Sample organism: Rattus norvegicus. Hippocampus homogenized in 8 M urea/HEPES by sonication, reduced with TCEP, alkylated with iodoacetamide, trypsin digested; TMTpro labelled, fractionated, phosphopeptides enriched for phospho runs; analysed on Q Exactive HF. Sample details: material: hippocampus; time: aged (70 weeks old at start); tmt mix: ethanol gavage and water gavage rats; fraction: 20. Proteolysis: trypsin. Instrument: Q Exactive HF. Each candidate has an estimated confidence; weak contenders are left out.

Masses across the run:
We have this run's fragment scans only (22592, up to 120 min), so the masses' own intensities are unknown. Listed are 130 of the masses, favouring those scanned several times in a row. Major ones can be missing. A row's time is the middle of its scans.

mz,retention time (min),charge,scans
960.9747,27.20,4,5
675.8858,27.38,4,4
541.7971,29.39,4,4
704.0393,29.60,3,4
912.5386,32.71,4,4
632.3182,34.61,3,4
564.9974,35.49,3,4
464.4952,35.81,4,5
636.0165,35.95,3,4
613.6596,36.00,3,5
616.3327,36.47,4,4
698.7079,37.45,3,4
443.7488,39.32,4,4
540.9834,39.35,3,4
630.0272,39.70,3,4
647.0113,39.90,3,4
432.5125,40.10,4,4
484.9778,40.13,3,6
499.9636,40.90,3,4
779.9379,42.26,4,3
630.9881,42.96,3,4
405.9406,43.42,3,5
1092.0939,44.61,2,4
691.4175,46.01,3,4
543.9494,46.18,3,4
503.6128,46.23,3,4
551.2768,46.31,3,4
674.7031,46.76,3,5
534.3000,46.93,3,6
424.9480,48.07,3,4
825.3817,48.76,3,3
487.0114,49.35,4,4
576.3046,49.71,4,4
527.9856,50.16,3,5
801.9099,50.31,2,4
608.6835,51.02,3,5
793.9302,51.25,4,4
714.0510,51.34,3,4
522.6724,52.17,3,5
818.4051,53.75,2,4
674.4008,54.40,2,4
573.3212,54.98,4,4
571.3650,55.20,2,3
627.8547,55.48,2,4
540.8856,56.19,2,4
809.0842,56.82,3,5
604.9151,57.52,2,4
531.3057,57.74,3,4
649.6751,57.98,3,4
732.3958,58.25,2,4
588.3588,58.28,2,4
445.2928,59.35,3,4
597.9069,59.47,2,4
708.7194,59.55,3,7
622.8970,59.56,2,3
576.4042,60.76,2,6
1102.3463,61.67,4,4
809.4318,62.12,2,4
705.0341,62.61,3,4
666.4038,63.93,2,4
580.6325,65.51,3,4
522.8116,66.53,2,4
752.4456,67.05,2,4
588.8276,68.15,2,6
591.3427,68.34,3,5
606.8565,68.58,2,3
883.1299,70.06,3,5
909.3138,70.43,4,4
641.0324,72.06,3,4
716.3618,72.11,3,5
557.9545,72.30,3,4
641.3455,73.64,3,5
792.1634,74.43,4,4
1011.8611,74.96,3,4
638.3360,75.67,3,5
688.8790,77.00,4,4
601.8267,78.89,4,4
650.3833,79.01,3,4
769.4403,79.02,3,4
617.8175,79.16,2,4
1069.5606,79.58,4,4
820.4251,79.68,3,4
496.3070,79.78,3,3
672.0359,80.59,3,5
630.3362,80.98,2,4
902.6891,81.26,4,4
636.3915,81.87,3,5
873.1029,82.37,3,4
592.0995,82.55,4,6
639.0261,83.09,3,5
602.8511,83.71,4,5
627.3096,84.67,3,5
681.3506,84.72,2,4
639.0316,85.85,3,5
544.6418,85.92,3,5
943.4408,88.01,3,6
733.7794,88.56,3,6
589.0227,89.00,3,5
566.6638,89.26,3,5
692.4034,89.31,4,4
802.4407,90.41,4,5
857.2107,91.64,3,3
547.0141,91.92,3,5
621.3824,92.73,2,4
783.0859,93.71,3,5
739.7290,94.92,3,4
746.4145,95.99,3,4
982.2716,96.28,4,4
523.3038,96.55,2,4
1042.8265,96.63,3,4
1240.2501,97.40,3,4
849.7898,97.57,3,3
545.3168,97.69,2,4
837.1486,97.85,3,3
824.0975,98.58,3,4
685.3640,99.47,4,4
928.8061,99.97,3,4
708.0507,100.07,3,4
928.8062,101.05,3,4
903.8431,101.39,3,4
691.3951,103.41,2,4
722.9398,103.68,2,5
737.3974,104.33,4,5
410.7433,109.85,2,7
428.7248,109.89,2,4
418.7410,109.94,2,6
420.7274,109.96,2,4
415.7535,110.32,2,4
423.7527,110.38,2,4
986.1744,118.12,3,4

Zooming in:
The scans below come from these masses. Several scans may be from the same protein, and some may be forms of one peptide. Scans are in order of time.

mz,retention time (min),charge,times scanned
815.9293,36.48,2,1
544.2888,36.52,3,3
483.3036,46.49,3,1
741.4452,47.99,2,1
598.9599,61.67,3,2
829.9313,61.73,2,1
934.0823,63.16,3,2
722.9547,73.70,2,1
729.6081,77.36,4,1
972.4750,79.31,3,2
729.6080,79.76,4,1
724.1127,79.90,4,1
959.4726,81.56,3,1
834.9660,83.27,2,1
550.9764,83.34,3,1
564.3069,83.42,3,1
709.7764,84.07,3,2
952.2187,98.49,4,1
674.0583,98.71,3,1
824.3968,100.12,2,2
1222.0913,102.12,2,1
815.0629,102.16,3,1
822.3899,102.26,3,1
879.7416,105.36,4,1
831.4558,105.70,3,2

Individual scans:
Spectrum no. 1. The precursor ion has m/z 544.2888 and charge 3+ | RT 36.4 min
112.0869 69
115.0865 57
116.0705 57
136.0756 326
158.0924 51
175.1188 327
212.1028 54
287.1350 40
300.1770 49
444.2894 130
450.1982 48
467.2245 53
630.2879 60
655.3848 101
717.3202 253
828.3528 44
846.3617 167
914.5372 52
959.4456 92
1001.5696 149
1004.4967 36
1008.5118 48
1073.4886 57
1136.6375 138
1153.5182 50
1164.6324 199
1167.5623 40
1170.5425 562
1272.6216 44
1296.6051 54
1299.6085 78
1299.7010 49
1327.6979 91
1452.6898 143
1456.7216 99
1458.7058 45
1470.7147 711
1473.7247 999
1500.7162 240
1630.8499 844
Candidate sequences:
  [+304.2071]-RPNLESYYER: very high
Marked peaks:
1630.8499 prec
1170.5425 y(9)
175.1188 y(1)
136.0756 imm. Y
717.3202 y(5)
1164.6324 b(7)
846.3617 y(6)
1001.5696 b(6)
1136.6375 a(7)
655.3848 b(3)-NH3
959.4456 y(7)
1327.6979 b(8)
112.0869 imm. R-NH3
630.2879 y(4)
1073.4886 y(8)
212.1028 PN internal
467.2245 y(3)
914.5372 b(5)
158.0924 y(1)-NH3
1153.5182 y(9)-NH3
1299.7010 a(8)
450.1982 y(3)-NH3
828.3528 y(6)-H2O
287.1350 y(2)-NH3

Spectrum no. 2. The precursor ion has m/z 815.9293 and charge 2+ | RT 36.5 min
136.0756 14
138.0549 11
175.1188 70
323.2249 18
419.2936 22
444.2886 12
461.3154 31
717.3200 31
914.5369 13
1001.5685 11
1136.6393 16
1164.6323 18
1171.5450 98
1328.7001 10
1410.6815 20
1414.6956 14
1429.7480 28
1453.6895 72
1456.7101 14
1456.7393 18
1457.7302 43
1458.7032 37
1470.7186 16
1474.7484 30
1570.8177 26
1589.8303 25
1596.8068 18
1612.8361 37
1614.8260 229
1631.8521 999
The same neutral mass as scan 1, in a different charge state and at about the same time. Recurring here: that scan's b(5), b(6), b(7), y(1) and y(5).
Candidate sequences:
  [+304.2071]-RPNLESYYER: high
Marked peaks:
175.1188 y(1)
461.3154 b(1)
717.3200 y(5)
1164.6323 b(7)
1456.7393 b(9)
1136.6393 a(7)
136.0756 imm. Y
914.5369 b(5)
1001.5685 b(6)

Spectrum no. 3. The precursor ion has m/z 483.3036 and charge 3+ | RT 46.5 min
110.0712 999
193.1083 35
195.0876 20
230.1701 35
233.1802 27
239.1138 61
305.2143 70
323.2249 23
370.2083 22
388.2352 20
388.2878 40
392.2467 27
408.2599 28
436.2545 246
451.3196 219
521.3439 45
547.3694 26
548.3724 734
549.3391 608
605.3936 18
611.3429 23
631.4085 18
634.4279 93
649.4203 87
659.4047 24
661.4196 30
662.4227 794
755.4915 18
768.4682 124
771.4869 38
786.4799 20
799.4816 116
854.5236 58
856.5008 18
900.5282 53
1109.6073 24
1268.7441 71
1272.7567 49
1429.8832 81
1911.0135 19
Candidate sequences:
  [+304.2071]-MLIHTPK[+304.2071]: very high
Marked peaks:
110.0712 imm. H
662.4227 b(3)
548.3724 y(2)
549.3391 b(2)
436.2545 b(1)
451.3196 y(1)
768.4682 y(4)-H2O
799.4816 b(4)
634.4279 a(3)
649.4203 y(3)
305.2143 cleaved tag
239.1138 HT internal
900.5282 b(5)
521.3439 a(2)
771.4869 a(4)
408.2599 a(1)
786.4799 y(4)
631.4085 y(3)-H2O

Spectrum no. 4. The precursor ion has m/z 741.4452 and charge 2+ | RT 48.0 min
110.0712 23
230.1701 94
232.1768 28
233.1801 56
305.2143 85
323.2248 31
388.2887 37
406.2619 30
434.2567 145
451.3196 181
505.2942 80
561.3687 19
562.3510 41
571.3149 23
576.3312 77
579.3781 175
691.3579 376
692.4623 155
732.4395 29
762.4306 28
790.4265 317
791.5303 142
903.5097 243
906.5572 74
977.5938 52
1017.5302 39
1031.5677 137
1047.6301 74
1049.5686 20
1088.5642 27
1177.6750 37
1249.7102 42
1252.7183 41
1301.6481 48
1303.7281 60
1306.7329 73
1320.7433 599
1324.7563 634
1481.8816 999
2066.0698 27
Candidate sequences:
  [+304.2071]-EAADVIQK[+304.2071]: very high
Marked peaks:
1481.8816 prec
691.3579 b(4)
790.4265 b(5)
903.5097 b(6)
451.3196 y(1)
579.3781 y(2)
692.4623 y(3)
434.2567 b(1)
791.5303 y(4)
1031.5677 b(7)
305.2143 cleaved tag
505.2942 b(2)
576.3312 b(3)
906.5572 y(5)
977.5938 y(6)
562.3510 y(2)-NH3
406.2619 a(1)
732.4395 prec-H2O 2+
762.4306 a(5)
561.3687 y(2)-H2O

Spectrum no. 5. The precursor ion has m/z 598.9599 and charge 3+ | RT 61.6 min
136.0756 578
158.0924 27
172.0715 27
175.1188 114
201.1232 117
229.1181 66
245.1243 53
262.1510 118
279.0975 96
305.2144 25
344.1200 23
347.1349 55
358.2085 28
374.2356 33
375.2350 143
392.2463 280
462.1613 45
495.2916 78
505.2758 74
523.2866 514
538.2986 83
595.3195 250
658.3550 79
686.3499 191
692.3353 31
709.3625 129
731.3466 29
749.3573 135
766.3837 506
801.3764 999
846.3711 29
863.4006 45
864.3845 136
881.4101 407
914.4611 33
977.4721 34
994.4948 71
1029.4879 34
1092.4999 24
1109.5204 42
Candidate sequences:
  [+304.2071]-SMYDLDGNGYISR: very high
Marked peaks:
801.3764 b(4)
136.0756 imm. Y
523.2866 b(2)
766.3837 y(7)
881.4101 y(8)
392.2463 b(1)
595.3195 y(5)
686.3499 b(3)
375.2350 y(3)
864.3845 y(8)-NH3
749.3573 y(7)-NH3
709.3625 y(6)
262.1510 y(2)
201.1232 IS internal
175.1188 y(1)
279.0975 YD internal
538.2986 y(4)
658.3550 a(3)
495.2916 a(2)
505.2758 b(2)-H2O
994.4948 y(9)
229.1181 DL internal
245.1243 y(2)-NH3
863.4006 y(8)-H2O
1109.5204 y(10)
977.4721 y(9)-NH3
1029.4879 b(6)
914.4611 b(5)
692.3353 y(6)-NH3
358.2085 y(3)-NH3
158.0924 y(1)-NH3
172.0715 GN internal
305.2144 cleaved tag
1092.4999 y(10)-NH3
344.1200 DGNG internal

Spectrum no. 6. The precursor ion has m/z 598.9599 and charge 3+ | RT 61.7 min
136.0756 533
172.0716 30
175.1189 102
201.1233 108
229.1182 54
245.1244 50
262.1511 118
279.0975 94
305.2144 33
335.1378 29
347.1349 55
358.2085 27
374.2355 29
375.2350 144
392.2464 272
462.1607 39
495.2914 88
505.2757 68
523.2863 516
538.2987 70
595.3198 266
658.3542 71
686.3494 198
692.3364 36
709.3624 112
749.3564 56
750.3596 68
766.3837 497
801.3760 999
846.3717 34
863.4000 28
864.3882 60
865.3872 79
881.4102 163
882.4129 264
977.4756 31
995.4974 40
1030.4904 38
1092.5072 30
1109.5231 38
The same precursor as scan 5 and at about the same time. Shared peaks include scan 5's y(2), y(3), y(4), y(5), y(6), y(7), y(8) and y(10).
Candidate sequences:
  [+304.2071]-SMYDLDGNGYISR: very high
Marked peaks:
801.3760 b(4)
136.0756 imm. Y
523.2863 b(2)
766.3837 y(7)
392.2464 b(1)
595.3198 y(5)
686.3494 b(3)
881.4102 y(8)
375.2350 y(3)
262.1511 y(2)
709.3624 y(6)
201.1233 IS internal
175.1189 y(1)
279.0975 YD internal
495.2914 a(2)
658.3542 a(3)
538.2987 y(4)
505.2757 b(2)-H2O
864.3882 y(8)-NH3
749.3564 y(7)-NH3
229.1182 DL internal
245.1244 y(2)-NH3
1109.5231 y(10)
692.3364 y(6)-NH3
305.2144 cleaved tag
977.4756 y(9)-NH3
172.0716 GN internal
335.1378 NGY internal
863.4000 y(8)-H2O
358.2085 y(3)-NH3

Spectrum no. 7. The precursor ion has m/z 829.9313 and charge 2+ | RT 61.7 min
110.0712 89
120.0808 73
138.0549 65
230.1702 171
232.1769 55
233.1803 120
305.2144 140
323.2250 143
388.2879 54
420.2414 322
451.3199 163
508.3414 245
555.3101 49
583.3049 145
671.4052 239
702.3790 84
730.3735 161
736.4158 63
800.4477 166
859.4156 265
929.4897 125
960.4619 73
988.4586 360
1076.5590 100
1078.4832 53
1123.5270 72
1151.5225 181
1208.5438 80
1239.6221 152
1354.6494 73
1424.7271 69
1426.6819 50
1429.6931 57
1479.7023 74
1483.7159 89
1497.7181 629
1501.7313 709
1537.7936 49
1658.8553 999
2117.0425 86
Candidate sequences:
  [+304.2071]-DYFEEYGK[+304.2071]: very high
Marked peaks:
1658.8553 prec
988.4586 b(5)
420.2414 b(1)
859.4156 b(4)
508.3414 y(2)
671.4052 y(3)
1151.5225 b(6)
800.4477 y(4)
451.3199 y(1)
730.3735 b(3)
1239.6221 y(7)
583.3049 b(2)
305.2144 cleaved tag
929.4897 y(5)
1076.5590 y(6)
702.3790 a(3)
1208.5438 b(7)
120.0808 imm. F
960.4619 a(5)
1123.5270 a(6)
555.3101 a(2)

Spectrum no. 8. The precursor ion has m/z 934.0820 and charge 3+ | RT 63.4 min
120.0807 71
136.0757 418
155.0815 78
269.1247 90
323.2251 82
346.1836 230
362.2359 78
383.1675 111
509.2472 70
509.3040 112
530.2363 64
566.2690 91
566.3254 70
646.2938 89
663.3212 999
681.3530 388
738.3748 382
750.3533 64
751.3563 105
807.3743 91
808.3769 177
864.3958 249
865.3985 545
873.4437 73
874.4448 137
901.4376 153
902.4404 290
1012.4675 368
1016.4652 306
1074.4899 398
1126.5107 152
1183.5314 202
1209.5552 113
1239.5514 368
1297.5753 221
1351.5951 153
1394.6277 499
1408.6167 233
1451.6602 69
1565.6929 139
Candidate sequences:
  [+304.2071]-GFGDGYN[+0.9840]GYGGGPGGGNFGGSPGYGGGR: high
Marked peaks:
663.3212 y(7)
136.0757 imm. Y
681.3530 b(4)
738.3748 b(5)
1239.5514 y(14)
1016.4652 b(7)
864.3958 y(10)
346.1836 y(4)
901.4376 b(6)
509.3040 b(2)
383.1675 PGGGN internal
807.3743 y(9)
566.2690 y(6)
269.1247 GGGP internal
646.2938 y(7)-NH3
155.0815 GP internal
362.2359 b(1)
873.4437 a(6)
120.0807 imm. F
509.2472 y(5)
566.3254 b(3)
530.2363 PGGGNF internal
750.3533 y(8)

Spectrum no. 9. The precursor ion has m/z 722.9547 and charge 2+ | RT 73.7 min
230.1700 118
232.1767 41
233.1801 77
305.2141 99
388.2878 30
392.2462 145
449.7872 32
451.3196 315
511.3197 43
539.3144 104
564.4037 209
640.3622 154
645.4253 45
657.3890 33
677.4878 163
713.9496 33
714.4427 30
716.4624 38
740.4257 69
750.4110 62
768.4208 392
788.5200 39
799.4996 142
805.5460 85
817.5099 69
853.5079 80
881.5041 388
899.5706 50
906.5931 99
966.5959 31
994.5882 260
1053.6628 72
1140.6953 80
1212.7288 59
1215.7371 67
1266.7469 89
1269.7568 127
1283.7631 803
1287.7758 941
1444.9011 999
Candidate sequences:
  [+304.2071]-SFTQLLK[+304.2071]: very high
Marked peaks:
1444.9011 prec
768.4208 b(4)
881.5041 b(5)
451.3196 y(1)
994.5882 b(6)
564.4037 y(2)
677.4878 y(3)
640.3622 b(3)
392.2462 b(1)
539.3144 b(2)
906.5931 y(5)
305.2141 cleaved tag
805.5460 y(4)
853.5079 a(5)
1053.6628 y(6)
740.4257 a(4)
750.4110 b(4)-H2O
511.3197 a(2)
788.5200 y(4)-NH3
713.9496 prec-H2O 2+
966.5959 a(6)
714.4427 prec-NH3 2+

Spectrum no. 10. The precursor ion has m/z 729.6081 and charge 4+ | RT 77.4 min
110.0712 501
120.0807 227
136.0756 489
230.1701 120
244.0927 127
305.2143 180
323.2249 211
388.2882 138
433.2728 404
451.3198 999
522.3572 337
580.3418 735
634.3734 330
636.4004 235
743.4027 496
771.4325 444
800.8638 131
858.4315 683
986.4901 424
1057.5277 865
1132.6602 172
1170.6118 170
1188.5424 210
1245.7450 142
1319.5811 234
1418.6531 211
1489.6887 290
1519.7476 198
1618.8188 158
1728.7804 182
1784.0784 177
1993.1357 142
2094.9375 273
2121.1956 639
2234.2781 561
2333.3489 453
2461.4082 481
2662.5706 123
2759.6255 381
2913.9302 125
Candidate sequences:
  [+304.2071]-QFYDQALQQAVMDDDANNAK[+304.2071] with a sodium ion in place of a proton (+21.982 Da); the site is not settled: high
Marked peaks:
451.3198 y(1)
1057.5277 b(6)
580.3418 b(2)
858.4315 b(4)
743.4027 b(3)
136.0756 imm. Y
986.4901 b(5)
433.2728 b(1)
522.3572 y(2)
1489.6887 y(11)
2094.9375 b(15)
636.4004 y(3)
1319.5811 y(9)
120.0807 imm. F
1418.6531 y(10)
1188.5424 y(8)
1728.7804 y(13)-NH3
305.2143 cleaved tag
1170.6118 b(7)
800.8638 y(12)-NH3 2+
244.0927 DQ internal

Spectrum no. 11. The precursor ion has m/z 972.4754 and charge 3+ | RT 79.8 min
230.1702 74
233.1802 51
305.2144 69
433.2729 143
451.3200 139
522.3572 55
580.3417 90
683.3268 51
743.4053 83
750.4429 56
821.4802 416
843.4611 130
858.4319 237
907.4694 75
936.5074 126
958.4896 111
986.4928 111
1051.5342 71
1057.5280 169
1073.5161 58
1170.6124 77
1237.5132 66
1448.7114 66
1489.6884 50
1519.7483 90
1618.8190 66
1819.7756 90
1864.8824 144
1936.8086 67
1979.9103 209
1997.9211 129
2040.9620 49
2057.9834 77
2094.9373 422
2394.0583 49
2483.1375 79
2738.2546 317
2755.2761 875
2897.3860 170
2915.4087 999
Candidate sequences: no confident match

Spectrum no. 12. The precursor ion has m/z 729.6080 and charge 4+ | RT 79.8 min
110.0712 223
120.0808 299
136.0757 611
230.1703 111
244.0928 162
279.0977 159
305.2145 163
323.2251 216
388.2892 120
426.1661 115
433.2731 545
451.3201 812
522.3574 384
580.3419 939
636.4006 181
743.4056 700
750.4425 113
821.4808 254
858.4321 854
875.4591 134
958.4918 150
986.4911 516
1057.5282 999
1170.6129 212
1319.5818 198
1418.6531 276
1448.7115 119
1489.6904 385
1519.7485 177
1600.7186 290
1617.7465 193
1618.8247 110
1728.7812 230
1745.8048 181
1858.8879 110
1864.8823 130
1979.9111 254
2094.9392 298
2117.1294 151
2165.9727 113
The same precursor as scan 10, but 2 min later. A modification may sit on another residue here, which would move the fragments between the two sites. The peaks in common include that scan's b(7), b(15), y(1), y(2), y(3), y(9), y(10) and y(11).
Candidate sequences:
  [+304.2071]-QFYDQALQQAVMDDDANNAK[+304.2071] + a sodium ion in place of a proton (+21.982 Da) (site open): high
Marked peaks:
1057.5282 b(6)
580.3419 b(2)
858.4321 b(4)
451.3201 y(1)
743.4056 b(3)
136.0757 imm. Y
433.2731 b(1)
986.4911 b(5)
1489.6904 y(11)
522.3574 y(2)
120.0808 imm. F
2094.9392 b(15)
1600.7186 y(12)-NH3
1418.6531 y(10)
821.4808 y(5)
1979.9111 b(14)
1728.7812 y(13)-NH3
1170.6129 b(7)
1319.5818 y(9)
1617.7465 y(12)
1745.8048 y(13)
636.4006 y(3)
305.2145 cleaved tag
244.0928 DQ internal
279.0977 YD internal
958.4918 a(5)
426.1661 FYD internal
750.4425 y(4)
2165.9727 b(16)
1858.8879 y(14)

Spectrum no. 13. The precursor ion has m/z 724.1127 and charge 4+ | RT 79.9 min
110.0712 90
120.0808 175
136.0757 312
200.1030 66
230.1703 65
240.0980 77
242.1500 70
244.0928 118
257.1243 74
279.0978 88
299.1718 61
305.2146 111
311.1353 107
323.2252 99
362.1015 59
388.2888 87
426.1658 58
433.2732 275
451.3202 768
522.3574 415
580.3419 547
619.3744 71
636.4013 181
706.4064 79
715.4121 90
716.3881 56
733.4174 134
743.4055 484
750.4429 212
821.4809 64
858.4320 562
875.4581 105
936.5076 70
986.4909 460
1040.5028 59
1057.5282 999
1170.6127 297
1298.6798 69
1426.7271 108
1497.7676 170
Against scan 12, the neutral mass is about 21.98 Da lighter. Shared peaks include that scan's b(5), b(6), b(7), y(1), y(2), y(3), y(4) and y(5).
Candidate sequences:
  [+304.2071]-QFYDQALQQAVMDDDANNAK[+304.2071]: very high
Marked peaks:
1057.5282 b(6)
451.3202 y(1)
858.4320 b(4)
580.3419 b(2)
743.4055 b(3)
986.4909 b(5)
522.3574 y(2)
136.0757 imm. Y
1170.6127 b(7)
433.2732 b(1)
750.4429 y(4)
636.4013 y(3)
120.0808 imm. F
1497.7676 b(10)
733.4174 y(4)-NH3
244.0928 DQ internal
305.2146 cleaved tag
1426.7271 b(9)
715.4121 a(3)
279.0978 YD internal
257.1243 QQ internal
619.3744 y(3)-NH3
242.1500 LQ internal
936.5076 y(6)
1298.6798 b(8)
200.1030 QA internal
821.4809 y(5)
299.1718 QAV internal
362.1015 MDD internal
1040.5028 b(6)-NH3
426.1658 FYD internal

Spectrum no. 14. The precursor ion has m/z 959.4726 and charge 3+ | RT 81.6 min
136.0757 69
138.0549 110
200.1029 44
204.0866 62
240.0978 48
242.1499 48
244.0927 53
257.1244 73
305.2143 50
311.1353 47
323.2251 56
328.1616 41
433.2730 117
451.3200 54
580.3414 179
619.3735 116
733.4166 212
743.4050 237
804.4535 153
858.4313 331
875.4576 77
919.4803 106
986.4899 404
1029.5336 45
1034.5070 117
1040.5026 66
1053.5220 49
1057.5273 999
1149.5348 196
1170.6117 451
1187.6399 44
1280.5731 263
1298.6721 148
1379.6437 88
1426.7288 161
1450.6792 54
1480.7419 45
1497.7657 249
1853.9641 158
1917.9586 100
Against scan 13, the neutral mass is about 17.03 Da lighter. Shared peaks include scan 13's b(4), b(5), b(6), b(7), b(8), b(9), b(10) and y(1). Moved by the same mass: that scan's y(3) to 619.3735, y(4) to 733.4166, y(5) to 804.4535, y(6) to 919.4803.
Candidate sequences:
  [+304.2071]-QFYDQALQQAVMDDDANN[-17.0265]AK[+304.2071]: low
  [+304.2071]-QFYDQALQQAVMDDDAN[-17.0265]NAK[+304.2071]: very low
The fragments leave the site open.
Marked peaks for the leading candidate:
1057.5273 b(6)
1170.6117 b(7)
986.4899 b(5)
858.4313 b(4)
1280.5731 y(9)
1497.7657 b(10)
743.4050 b(3)
733.4166 y(4)
1149.5348 y(8)
580.3414 b(2)
1426.7288 b(9)
804.4535 y(5)
1298.6721 b(8)
433.2730 b(1)
1034.5070 y(7)
619.3735 y(3)
919.4803 y(6)
1379.6437 y(10)
257.1244 QQ internal
136.0757 imm. Y
1040.5026 b(6)-NH3
1450.6792 y(11)
451.3200 y(1)
244.0927 DQ internal
305.2143 cleaved tag
242.1499 LQ internal
1029.5336 a(6)
1480.7419 b(10)-NH3
200.1029 QA internal
328.1616 QQA internal

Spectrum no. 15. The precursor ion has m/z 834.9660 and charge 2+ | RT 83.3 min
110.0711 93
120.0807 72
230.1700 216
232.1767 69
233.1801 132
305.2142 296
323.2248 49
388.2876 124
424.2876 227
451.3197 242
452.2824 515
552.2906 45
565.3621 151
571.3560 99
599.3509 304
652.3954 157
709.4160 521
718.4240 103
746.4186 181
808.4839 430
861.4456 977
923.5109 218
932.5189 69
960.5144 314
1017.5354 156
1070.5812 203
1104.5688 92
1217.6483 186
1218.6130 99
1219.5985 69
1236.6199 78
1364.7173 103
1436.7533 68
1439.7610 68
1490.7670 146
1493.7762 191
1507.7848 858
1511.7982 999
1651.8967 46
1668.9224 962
Candidate sequences:
  [+304.2071]-FFFDVGSNK[+304.2071]: very high
Marked peaks:
861.4456 b(4)
1668.9224 prec
709.4160 y(4)
452.2824 b(1)
808.4839 y(5)
960.5144 b(5)
599.3509 b(2)
305.2142 cleaved tag
451.3197 y(1)
424.2876 a(1)
923.5109 y(6)
1070.5812 y(7)
1217.6483 y(8)
746.4186 b(3)
652.3954 y(3)
1017.5354 b(6)
565.3621 y(2)
718.4240 a(3)
571.3560 a(2)
1218.6130 b(8)
1104.5688 b(7)
120.0807 imm. F
932.5189 a(5)

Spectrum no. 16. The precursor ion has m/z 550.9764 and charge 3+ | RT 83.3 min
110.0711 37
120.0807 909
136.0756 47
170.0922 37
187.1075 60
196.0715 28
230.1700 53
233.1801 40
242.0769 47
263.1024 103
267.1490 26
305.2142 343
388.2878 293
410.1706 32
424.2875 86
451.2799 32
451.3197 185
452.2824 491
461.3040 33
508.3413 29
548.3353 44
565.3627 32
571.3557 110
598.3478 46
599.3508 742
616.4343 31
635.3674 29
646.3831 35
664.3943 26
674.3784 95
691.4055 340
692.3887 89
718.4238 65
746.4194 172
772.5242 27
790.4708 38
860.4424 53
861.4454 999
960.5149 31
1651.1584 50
Compared with scan 15, the neutral mass is about 18.01 Da lighter. Recurring here: that scan's b(1), b(2), b(3), b(4), b(5), y(1) and y(2). Moved by the same mass: scan 15's y(4) to 691.4055, y(5) to 790.4708.
Candidate sequences:
  [+304.2071]-FFFDVGS[-18.0106]NK[+304.2071]: moderate
Marked peaks:
861.4454 b(4)
120.0807 imm. F
599.3508 b(2)
452.2824 b(1)
305.2142 cleaved tag
691.4055 y(4)
451.3197 y(1)
746.4194 b(3)
571.3557 a(2)
263.1024 FD internal
674.3784 y(4)-NH3
424.2875 a(1)
718.4238 a(3)
548.3353 y(2)-NH3
790.4708 y(5)
565.3627 y(2)
410.1706 FFD internal
960.5149 b(5)

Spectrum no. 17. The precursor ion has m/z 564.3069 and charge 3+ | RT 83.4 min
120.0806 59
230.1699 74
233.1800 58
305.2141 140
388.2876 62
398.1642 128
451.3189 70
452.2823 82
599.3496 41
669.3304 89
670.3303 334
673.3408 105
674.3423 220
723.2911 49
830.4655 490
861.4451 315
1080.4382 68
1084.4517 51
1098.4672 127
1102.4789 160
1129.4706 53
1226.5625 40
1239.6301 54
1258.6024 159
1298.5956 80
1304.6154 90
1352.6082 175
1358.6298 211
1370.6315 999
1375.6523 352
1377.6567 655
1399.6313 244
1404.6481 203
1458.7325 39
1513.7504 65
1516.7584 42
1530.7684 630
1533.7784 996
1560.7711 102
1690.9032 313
Candidate sequences: none found

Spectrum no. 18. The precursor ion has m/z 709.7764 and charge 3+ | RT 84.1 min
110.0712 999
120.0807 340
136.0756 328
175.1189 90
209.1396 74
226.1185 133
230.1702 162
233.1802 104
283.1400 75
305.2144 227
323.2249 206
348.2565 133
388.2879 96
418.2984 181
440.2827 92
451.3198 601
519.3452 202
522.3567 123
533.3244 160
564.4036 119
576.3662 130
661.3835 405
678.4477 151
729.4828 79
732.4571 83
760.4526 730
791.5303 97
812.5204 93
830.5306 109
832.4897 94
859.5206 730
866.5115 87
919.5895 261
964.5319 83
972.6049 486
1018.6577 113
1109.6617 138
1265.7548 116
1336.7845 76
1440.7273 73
Candidate sequences:
  [+304.2071]-LDQVVIHVGALNLK[+304.2071]: very high
Marked peaks:
110.0712 imm. H
760.4526 b(4)
859.5206 b(5)
451.3198 y(1)
972.6049 b(6)
661.3835 b(3)
919.5895 y(6)
305.2144 cleaved tag
418.2984 b(1)
533.3244 b(2)
678.4477 y(3)
1109.6617 b(7)
564.4036 y(2)
1265.7548 b(9)
1018.6577 y(7)
791.5303 y(4)
732.4571 a(4)
1336.7845 b(10)

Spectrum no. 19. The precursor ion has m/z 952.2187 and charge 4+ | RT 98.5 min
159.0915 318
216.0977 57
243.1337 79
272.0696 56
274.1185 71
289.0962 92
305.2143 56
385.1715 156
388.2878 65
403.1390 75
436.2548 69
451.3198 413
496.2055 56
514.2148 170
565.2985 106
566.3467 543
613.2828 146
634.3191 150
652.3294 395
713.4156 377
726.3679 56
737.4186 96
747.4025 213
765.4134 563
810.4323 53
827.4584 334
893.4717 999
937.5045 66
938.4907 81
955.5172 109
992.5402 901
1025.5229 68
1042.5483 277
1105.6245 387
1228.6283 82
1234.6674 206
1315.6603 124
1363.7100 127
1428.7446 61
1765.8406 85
Candidate sequences:
  [+304.2071]-MESIQVLEEC[+57.0215]QNPTADEVLSWSQNFDK[+304.2071]: very high
Marked peaks:
893.4717 b(5)
992.5402 b(6)
765.4134 b(4)
566.3467 y(2)
451.3198 y(1)
652.3294 b(3)
1105.6245 b(7)
713.4156 y(3)
827.4584 y(4)
159.0915 imm. W
1042.5483 y(6)
747.4025 b(4)-H2O
1234.6674 b(8)
514.2148 PTADE internal
385.1715 PTAD internal
634.3191 b(3)-H2O
613.2828 PTADEV internal
1363.7100 b(9)
1315.6603 y(8)
955.5172 y(5)
565.2985 b(2)
737.4186 a(4)
289.0962 C[+57.0215]Q internal
1765.8406 b(12)
1228.6283 y(7)
938.4907 y(5)-NH3
243.1337 LE internal
403.1390 C[+57.0215]QN internal
274.1185 SW internal
436.2548 b(1)
1025.5229 y(6)-NH3
937.5045 y(5)-H2O
1428.7446 y(9)
216.0977 SQ internal
305.2143 cleaved tag
810.4323 y(4)-NH3

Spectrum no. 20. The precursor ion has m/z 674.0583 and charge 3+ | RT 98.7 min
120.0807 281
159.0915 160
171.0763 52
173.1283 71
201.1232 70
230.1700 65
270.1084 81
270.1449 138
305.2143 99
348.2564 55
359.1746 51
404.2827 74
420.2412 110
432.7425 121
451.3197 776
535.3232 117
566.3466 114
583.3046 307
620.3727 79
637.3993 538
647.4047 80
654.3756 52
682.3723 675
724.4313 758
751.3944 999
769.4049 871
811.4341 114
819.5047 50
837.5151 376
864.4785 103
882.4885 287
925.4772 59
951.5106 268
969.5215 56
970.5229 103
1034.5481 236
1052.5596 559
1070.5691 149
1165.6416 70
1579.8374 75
Candidate sequences:
  [+304.2071]-DYVSLSTILSWK[+304.2071]: very high
Marked peaks:
751.3944 b(4)-H2O
769.4049 b(4)
451.3197 y(1)
724.4313 y(3)
682.3723 b(3)
1052.5596 b(7)-H2O
637.3993 y(2)
837.5151 y(4)
583.3046 b(2)
882.4885 b(5)
951.5106 b(6)-H2O
159.0915 imm. W
1070.5691 b(7)
420.2412 b(1)
864.4785 b(5)-H2O
305.2143 cleaved tag
620.3727 y(2)-NH3
173.1283 SL-CO internal
201.1232 SL internal
1165.6416 b(8)-H2O
969.5215 b(6)
654.3756 a(3)
819.5047 y(4)-H2O

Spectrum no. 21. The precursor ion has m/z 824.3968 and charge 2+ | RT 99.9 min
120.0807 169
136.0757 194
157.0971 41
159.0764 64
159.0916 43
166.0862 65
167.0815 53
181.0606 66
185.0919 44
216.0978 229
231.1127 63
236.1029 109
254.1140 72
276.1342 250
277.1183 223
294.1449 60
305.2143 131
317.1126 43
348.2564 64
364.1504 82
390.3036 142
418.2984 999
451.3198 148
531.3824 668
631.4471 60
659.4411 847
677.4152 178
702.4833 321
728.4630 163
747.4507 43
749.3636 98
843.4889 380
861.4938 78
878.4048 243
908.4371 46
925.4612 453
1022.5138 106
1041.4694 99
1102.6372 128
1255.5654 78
Candidate sequences:
  [+304.2071]-LLQC[+47.9847]DPSSASQF: high
Marked peaks:
418.2984 b(1)
659.4411 b(3)
531.3824 b(2)
925.4612 b(5)
276.1342 y(2)-H2O
216.0978 SQ internal
277.1183 y(2)-NH3
120.0807 imm. F
390.3036 a(1)
305.2143 cleaved tag
1022.5138 b(6)
364.1504 y(3)-NH3
166.0862 y(1)
159.0764 SA internal
631.4471 a(3)
294.1449 y(2)
167.0815 PS-H2O internal
908.4371 b(5)-NH3
185.0919 PS internal
157.0971 PS-CO internal

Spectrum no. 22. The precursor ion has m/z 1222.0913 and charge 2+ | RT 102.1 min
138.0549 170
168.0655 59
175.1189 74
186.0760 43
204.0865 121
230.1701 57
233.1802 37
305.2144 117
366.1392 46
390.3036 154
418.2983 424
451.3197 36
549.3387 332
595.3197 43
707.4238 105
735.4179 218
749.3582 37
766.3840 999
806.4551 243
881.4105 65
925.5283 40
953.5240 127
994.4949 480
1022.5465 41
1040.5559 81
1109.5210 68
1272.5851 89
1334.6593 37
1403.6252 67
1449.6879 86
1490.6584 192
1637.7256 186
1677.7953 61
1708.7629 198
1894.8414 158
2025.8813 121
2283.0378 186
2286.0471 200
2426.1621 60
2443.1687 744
Relative to scan 5, the neutral mass is about 648.31 Da heavier. Recurring here: scan 5's y(1), y(5), y(7), y(8), y(9) and y(10). Moved by the same mass: that scan's b(1) to 1040.5559 (b(6) here), b(3) to 1334.6593 (b(8) here), b(4) to 1449.6879 (b(9) here), b(6) to 1677.7953 (b(11) here).
Candidate sequences:
  [+304.2071]-LMWAFSMYDLDGNGYISR: very high
Marked peaks:
766.3840 y(7)
2443.1687 prec
994.4949 y(9)
418.2983 b(1)
549.3387 b(2)
806.4551 b(4)
735.4179 b(3)
1708.7629 y(15)
1490.6584 y(13)
1637.7256 y(14)
1894.8414 y(16)
390.3036 a(1)
953.5240 b(5)
2025.8813 y(17)
305.2144 cleaved tag
707.4238 a(3)
1272.5851 y(11)
1449.6879 b(9)
1040.5559 b(6)
175.1189 y(1)
1109.5210 y(10)
1403.6252 y(12)
881.4105 y(8)
1677.7953 b(11)
595.3197 y(5)
1022.5465 b(6)-H2O
925.5283 a(5)
749.3582 y(7)-NH3
1334.6593 b(8)

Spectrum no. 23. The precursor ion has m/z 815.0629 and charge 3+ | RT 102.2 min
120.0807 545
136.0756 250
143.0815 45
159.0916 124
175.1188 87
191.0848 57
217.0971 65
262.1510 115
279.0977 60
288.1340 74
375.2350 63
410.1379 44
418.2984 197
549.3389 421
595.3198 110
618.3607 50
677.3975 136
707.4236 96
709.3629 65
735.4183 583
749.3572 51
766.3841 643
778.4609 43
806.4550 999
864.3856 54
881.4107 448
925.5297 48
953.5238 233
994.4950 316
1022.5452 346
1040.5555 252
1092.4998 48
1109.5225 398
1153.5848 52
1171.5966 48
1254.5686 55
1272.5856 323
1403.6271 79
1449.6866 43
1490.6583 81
Same neutral mass as scan 22, in a different charge state and at about the same time. The peaks in common include scan 22's y(5), y(7), y(8), y(9), y(10), y(11), y(12) and y(13).
Candidate sequences:
  [+304.2071]-LMWAFSMYDLDGNGYISR: very high
Marked peaks:
806.4550 b(4)
766.3841 y(7)
735.4183 b(3)
120.0807 imm. F
881.4107 y(8)
549.3389 b(2)
1109.5225 y(10)
1022.5452 b(6)-H2O
1272.5856 y(11)
994.4950 y(9)
1040.5555 b(6)
136.0756 imm. Y
953.5238 b(5)
418.2984 b(1)
159.0916 imm. W
262.1510 y(2)
595.3198 y(5)
707.4236 a(3)
175.1188 y(1)
1490.6583 y(13)
1403.6271 y(12)
709.3629 y(6)
375.2350 y(3)
279.0977 YD internal
1254.5686 y(11)-H2O
864.3856 y(8)-NH3
1153.5848 b(7)-H2O
749.3572 y(7)-NH3
925.5297 a(5)
1092.4998 y(10)-NH3
1171.5966 b(7)
410.1379 MYD internal
1449.6866 b(9)
778.4609 a(4)

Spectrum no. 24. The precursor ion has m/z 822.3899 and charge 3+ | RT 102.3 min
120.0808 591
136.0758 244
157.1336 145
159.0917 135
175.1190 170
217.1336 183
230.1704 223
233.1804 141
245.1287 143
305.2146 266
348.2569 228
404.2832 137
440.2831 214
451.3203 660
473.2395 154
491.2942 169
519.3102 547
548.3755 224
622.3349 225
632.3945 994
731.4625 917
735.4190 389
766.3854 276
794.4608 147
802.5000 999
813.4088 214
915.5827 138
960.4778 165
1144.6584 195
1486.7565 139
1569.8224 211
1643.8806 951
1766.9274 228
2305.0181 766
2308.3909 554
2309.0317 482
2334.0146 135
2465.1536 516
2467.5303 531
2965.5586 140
Candidate sequences:
  [+304.2071]-LMWAFSMYDLDGNGYISR + a sodium ion in place of a proton (+21.982 Da) (site open): low
Marked peaks:
120.0808 imm. F
2465.1536 prec
735.4190 b(3)
766.3854 y(7)
305.2146 cleaved tag
136.0758 imm. Y
175.1190 y(1)
245.1287 y(2)-NH3
159.0917 imm. W

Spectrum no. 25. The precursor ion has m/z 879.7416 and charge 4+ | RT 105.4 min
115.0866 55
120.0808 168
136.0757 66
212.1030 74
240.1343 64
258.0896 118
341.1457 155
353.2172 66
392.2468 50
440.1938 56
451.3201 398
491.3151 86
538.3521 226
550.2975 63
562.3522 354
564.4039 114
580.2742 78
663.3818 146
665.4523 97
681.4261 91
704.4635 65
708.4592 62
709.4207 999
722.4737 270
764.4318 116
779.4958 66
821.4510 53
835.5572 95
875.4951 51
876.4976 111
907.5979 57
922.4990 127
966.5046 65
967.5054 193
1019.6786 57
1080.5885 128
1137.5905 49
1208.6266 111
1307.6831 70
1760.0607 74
Candidate sequences:
  [+304.2071]-SVAFPC[+57.0215]ISTGIYGFPNEPAAIIALGTIK[+304.2071]: high
Marked peaks:
709.4207 b(4)
451.3201 y(1)
562.3522 b(3)
722.4737 y(4)
120.0808 imm. F
341.1457 PNE internal
258.0896 PC[+57.0215] internal
564.4039 y(2)
665.4523 y(3)
835.5572 y(5)
681.4261 a(4)
491.3151 b(2)
580.2742 PNEPAA internal
212.1030 PN internal
353.2172 PAAI internal
136.0757 imm. Y
966.5046 b(6)
704.4635 y(4)-H2O
240.1343 PAA internal
1019.6786 y(7)
392.2468 b(1)

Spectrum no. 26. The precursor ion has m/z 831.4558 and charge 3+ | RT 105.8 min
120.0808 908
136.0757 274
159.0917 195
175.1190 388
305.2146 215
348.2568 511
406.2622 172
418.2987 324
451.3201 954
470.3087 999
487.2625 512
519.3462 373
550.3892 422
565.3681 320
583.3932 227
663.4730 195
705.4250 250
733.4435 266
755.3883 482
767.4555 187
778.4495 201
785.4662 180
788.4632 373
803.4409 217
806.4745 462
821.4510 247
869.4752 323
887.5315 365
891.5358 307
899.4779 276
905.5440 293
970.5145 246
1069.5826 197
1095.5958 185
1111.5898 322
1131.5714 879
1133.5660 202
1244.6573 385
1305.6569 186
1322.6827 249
Candidate sequences:
  [+304.2071]-TLWTILDVTDQM[+15.9949]WVPVVR: moderate
Marked peaks:
470.3087 y(4)
806.4745 b(4)
175.1190 y(1)
788.4632 b(4)-H2O
519.3462 b(2)
705.4250 b(3)
305.2146 cleaved tag
159.0917 imm. W
406.2622 b(1)

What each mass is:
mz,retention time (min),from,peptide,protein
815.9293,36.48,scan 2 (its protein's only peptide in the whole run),[+304.2071]-RPNLESYYER,Gdap1 (rests on one peptide)
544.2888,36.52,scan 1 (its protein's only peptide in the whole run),[+304.2071]-RPNLESYYER,Gdap1 (rests on one peptide)
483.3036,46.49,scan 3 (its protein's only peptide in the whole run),[+304.2071]-MLIHTPK[+304.2071],Mt-atp6 (rests on one peptide)
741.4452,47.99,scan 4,[+304.2071]-EAADVIQK[+304.2071],Exoc5
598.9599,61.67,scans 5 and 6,[+304.2071]-SMYDLDGNGYISR,Hpca (or a close relative)
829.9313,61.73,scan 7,[+304.2071]-DYFEEYGK[+304.2071],Hnrnpa2b1
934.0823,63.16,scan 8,[+304.2071]-GFGDGYN[+0.9840]GYGGGPGGGNFGGSPGYGGGR,Hnrnpa2b1
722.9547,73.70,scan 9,[+304.2071]-SFTQLLK[+304.2071],Cd81
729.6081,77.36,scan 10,"[+304.2071]-QFYDQALQQAVMDDDANNAK[+304.2071] and a sodium ion in place of a proton (+21.982 Da), position not fixed by the fragments",Cd81
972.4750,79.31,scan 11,not assigned,-
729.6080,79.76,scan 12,[+304.2071]-QFYDQALQQAVMDDDANNAK[+304.2071] with a sodium ion in place of a proton (+21.982 Da) (unlocalised),Cd81
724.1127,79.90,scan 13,[+304.2071]-QFYDQALQQAVMDDDANNAK[+304.2071],Cd81
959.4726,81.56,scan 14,[+304.2071]-QFYDQALQQAVMDDDANN[-17.0265]AK[+304.2071] (uncertain),"Cd81, if the peptide is right"
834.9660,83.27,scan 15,[+304.2071]-FFFDVGSNK[+304.2071],Pura
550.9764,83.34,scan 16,[+304.2071]-FFFDVGS[-18.0106]NK[+304.2071] (uncertain),"Pura, if the peptide is right"
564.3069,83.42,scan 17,not assigned,-
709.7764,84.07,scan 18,[+304.2071]-LDQVVIHVGALNLK[+304.2071],Npl
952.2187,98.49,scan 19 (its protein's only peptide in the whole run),[+304.2071]-MESIQVLEEC[+57.0215]QNPTADEVLSWSQNFDK[+304.2071],Rgs17 (rests on one peptide)
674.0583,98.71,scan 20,[+304.2071]-DYVSLSTILSWK[+304.2071],Macrod2
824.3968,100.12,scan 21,[+304.2071]-LLQC[+47.9847]DPSSASQF,Hpca (or a close relative)
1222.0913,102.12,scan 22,[+304.2071]-LMWAFSMYDLDGNGYISR,Hpca
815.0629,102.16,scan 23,[+304.2071]-LMWAFSMYDLDGNGYISR,Hpca
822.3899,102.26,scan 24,[+304.2071]-LMWAFSMYDLDGNGYISR with a sodium ion in place of a proton (+21.982 Da) (unlocalised) (only a guess),"Hpca, if the peptide is right"
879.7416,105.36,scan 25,[+304.2071]-SVAFPC[+57.0215]ISTGIYGFPNEPAAIIALGTIK[+304.2071],Macrod2
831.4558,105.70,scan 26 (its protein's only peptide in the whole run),[+304.2071]-TLWTILDVTDQM[+15.9949]WVPVVR (uncertain),"Pgam2, if the peptide is right (rests on one peptide)"

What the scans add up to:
- Scans 5, 6, 21, 22 and 23: 3 peptides of Neuron-specific calcium-binding protein hippocalcin (Hpca, P84076). These scans cover residues 101-118 and 182-193 of its 193 residues. 2 of the peptides could also come from a close relative. Scan 24 may belong here too.
- Scans 7 and 8: 2 peptides of Heterogeneous nuclear ribonucleoproteins A2/B1 (Hnrnpa2b1, A7VJC2). These scans cover residues 130-137 and 239-266 of its 353 residues.
- Scans 9, 10, 12 and 13: 2 peptides of CD81 antigen (Cd81, Q62745). These scans cover residues 125-144 and 181-187 of its 236 residues. Scan 14 may belong here too.
- Scans 20 and 25: 2 peptides of Mono-ADP ribosylhydrolase 2 (Macrod2, A0A8I6AUQ6). These scans cover residues 33-44 and 179-206 of its 439 residues.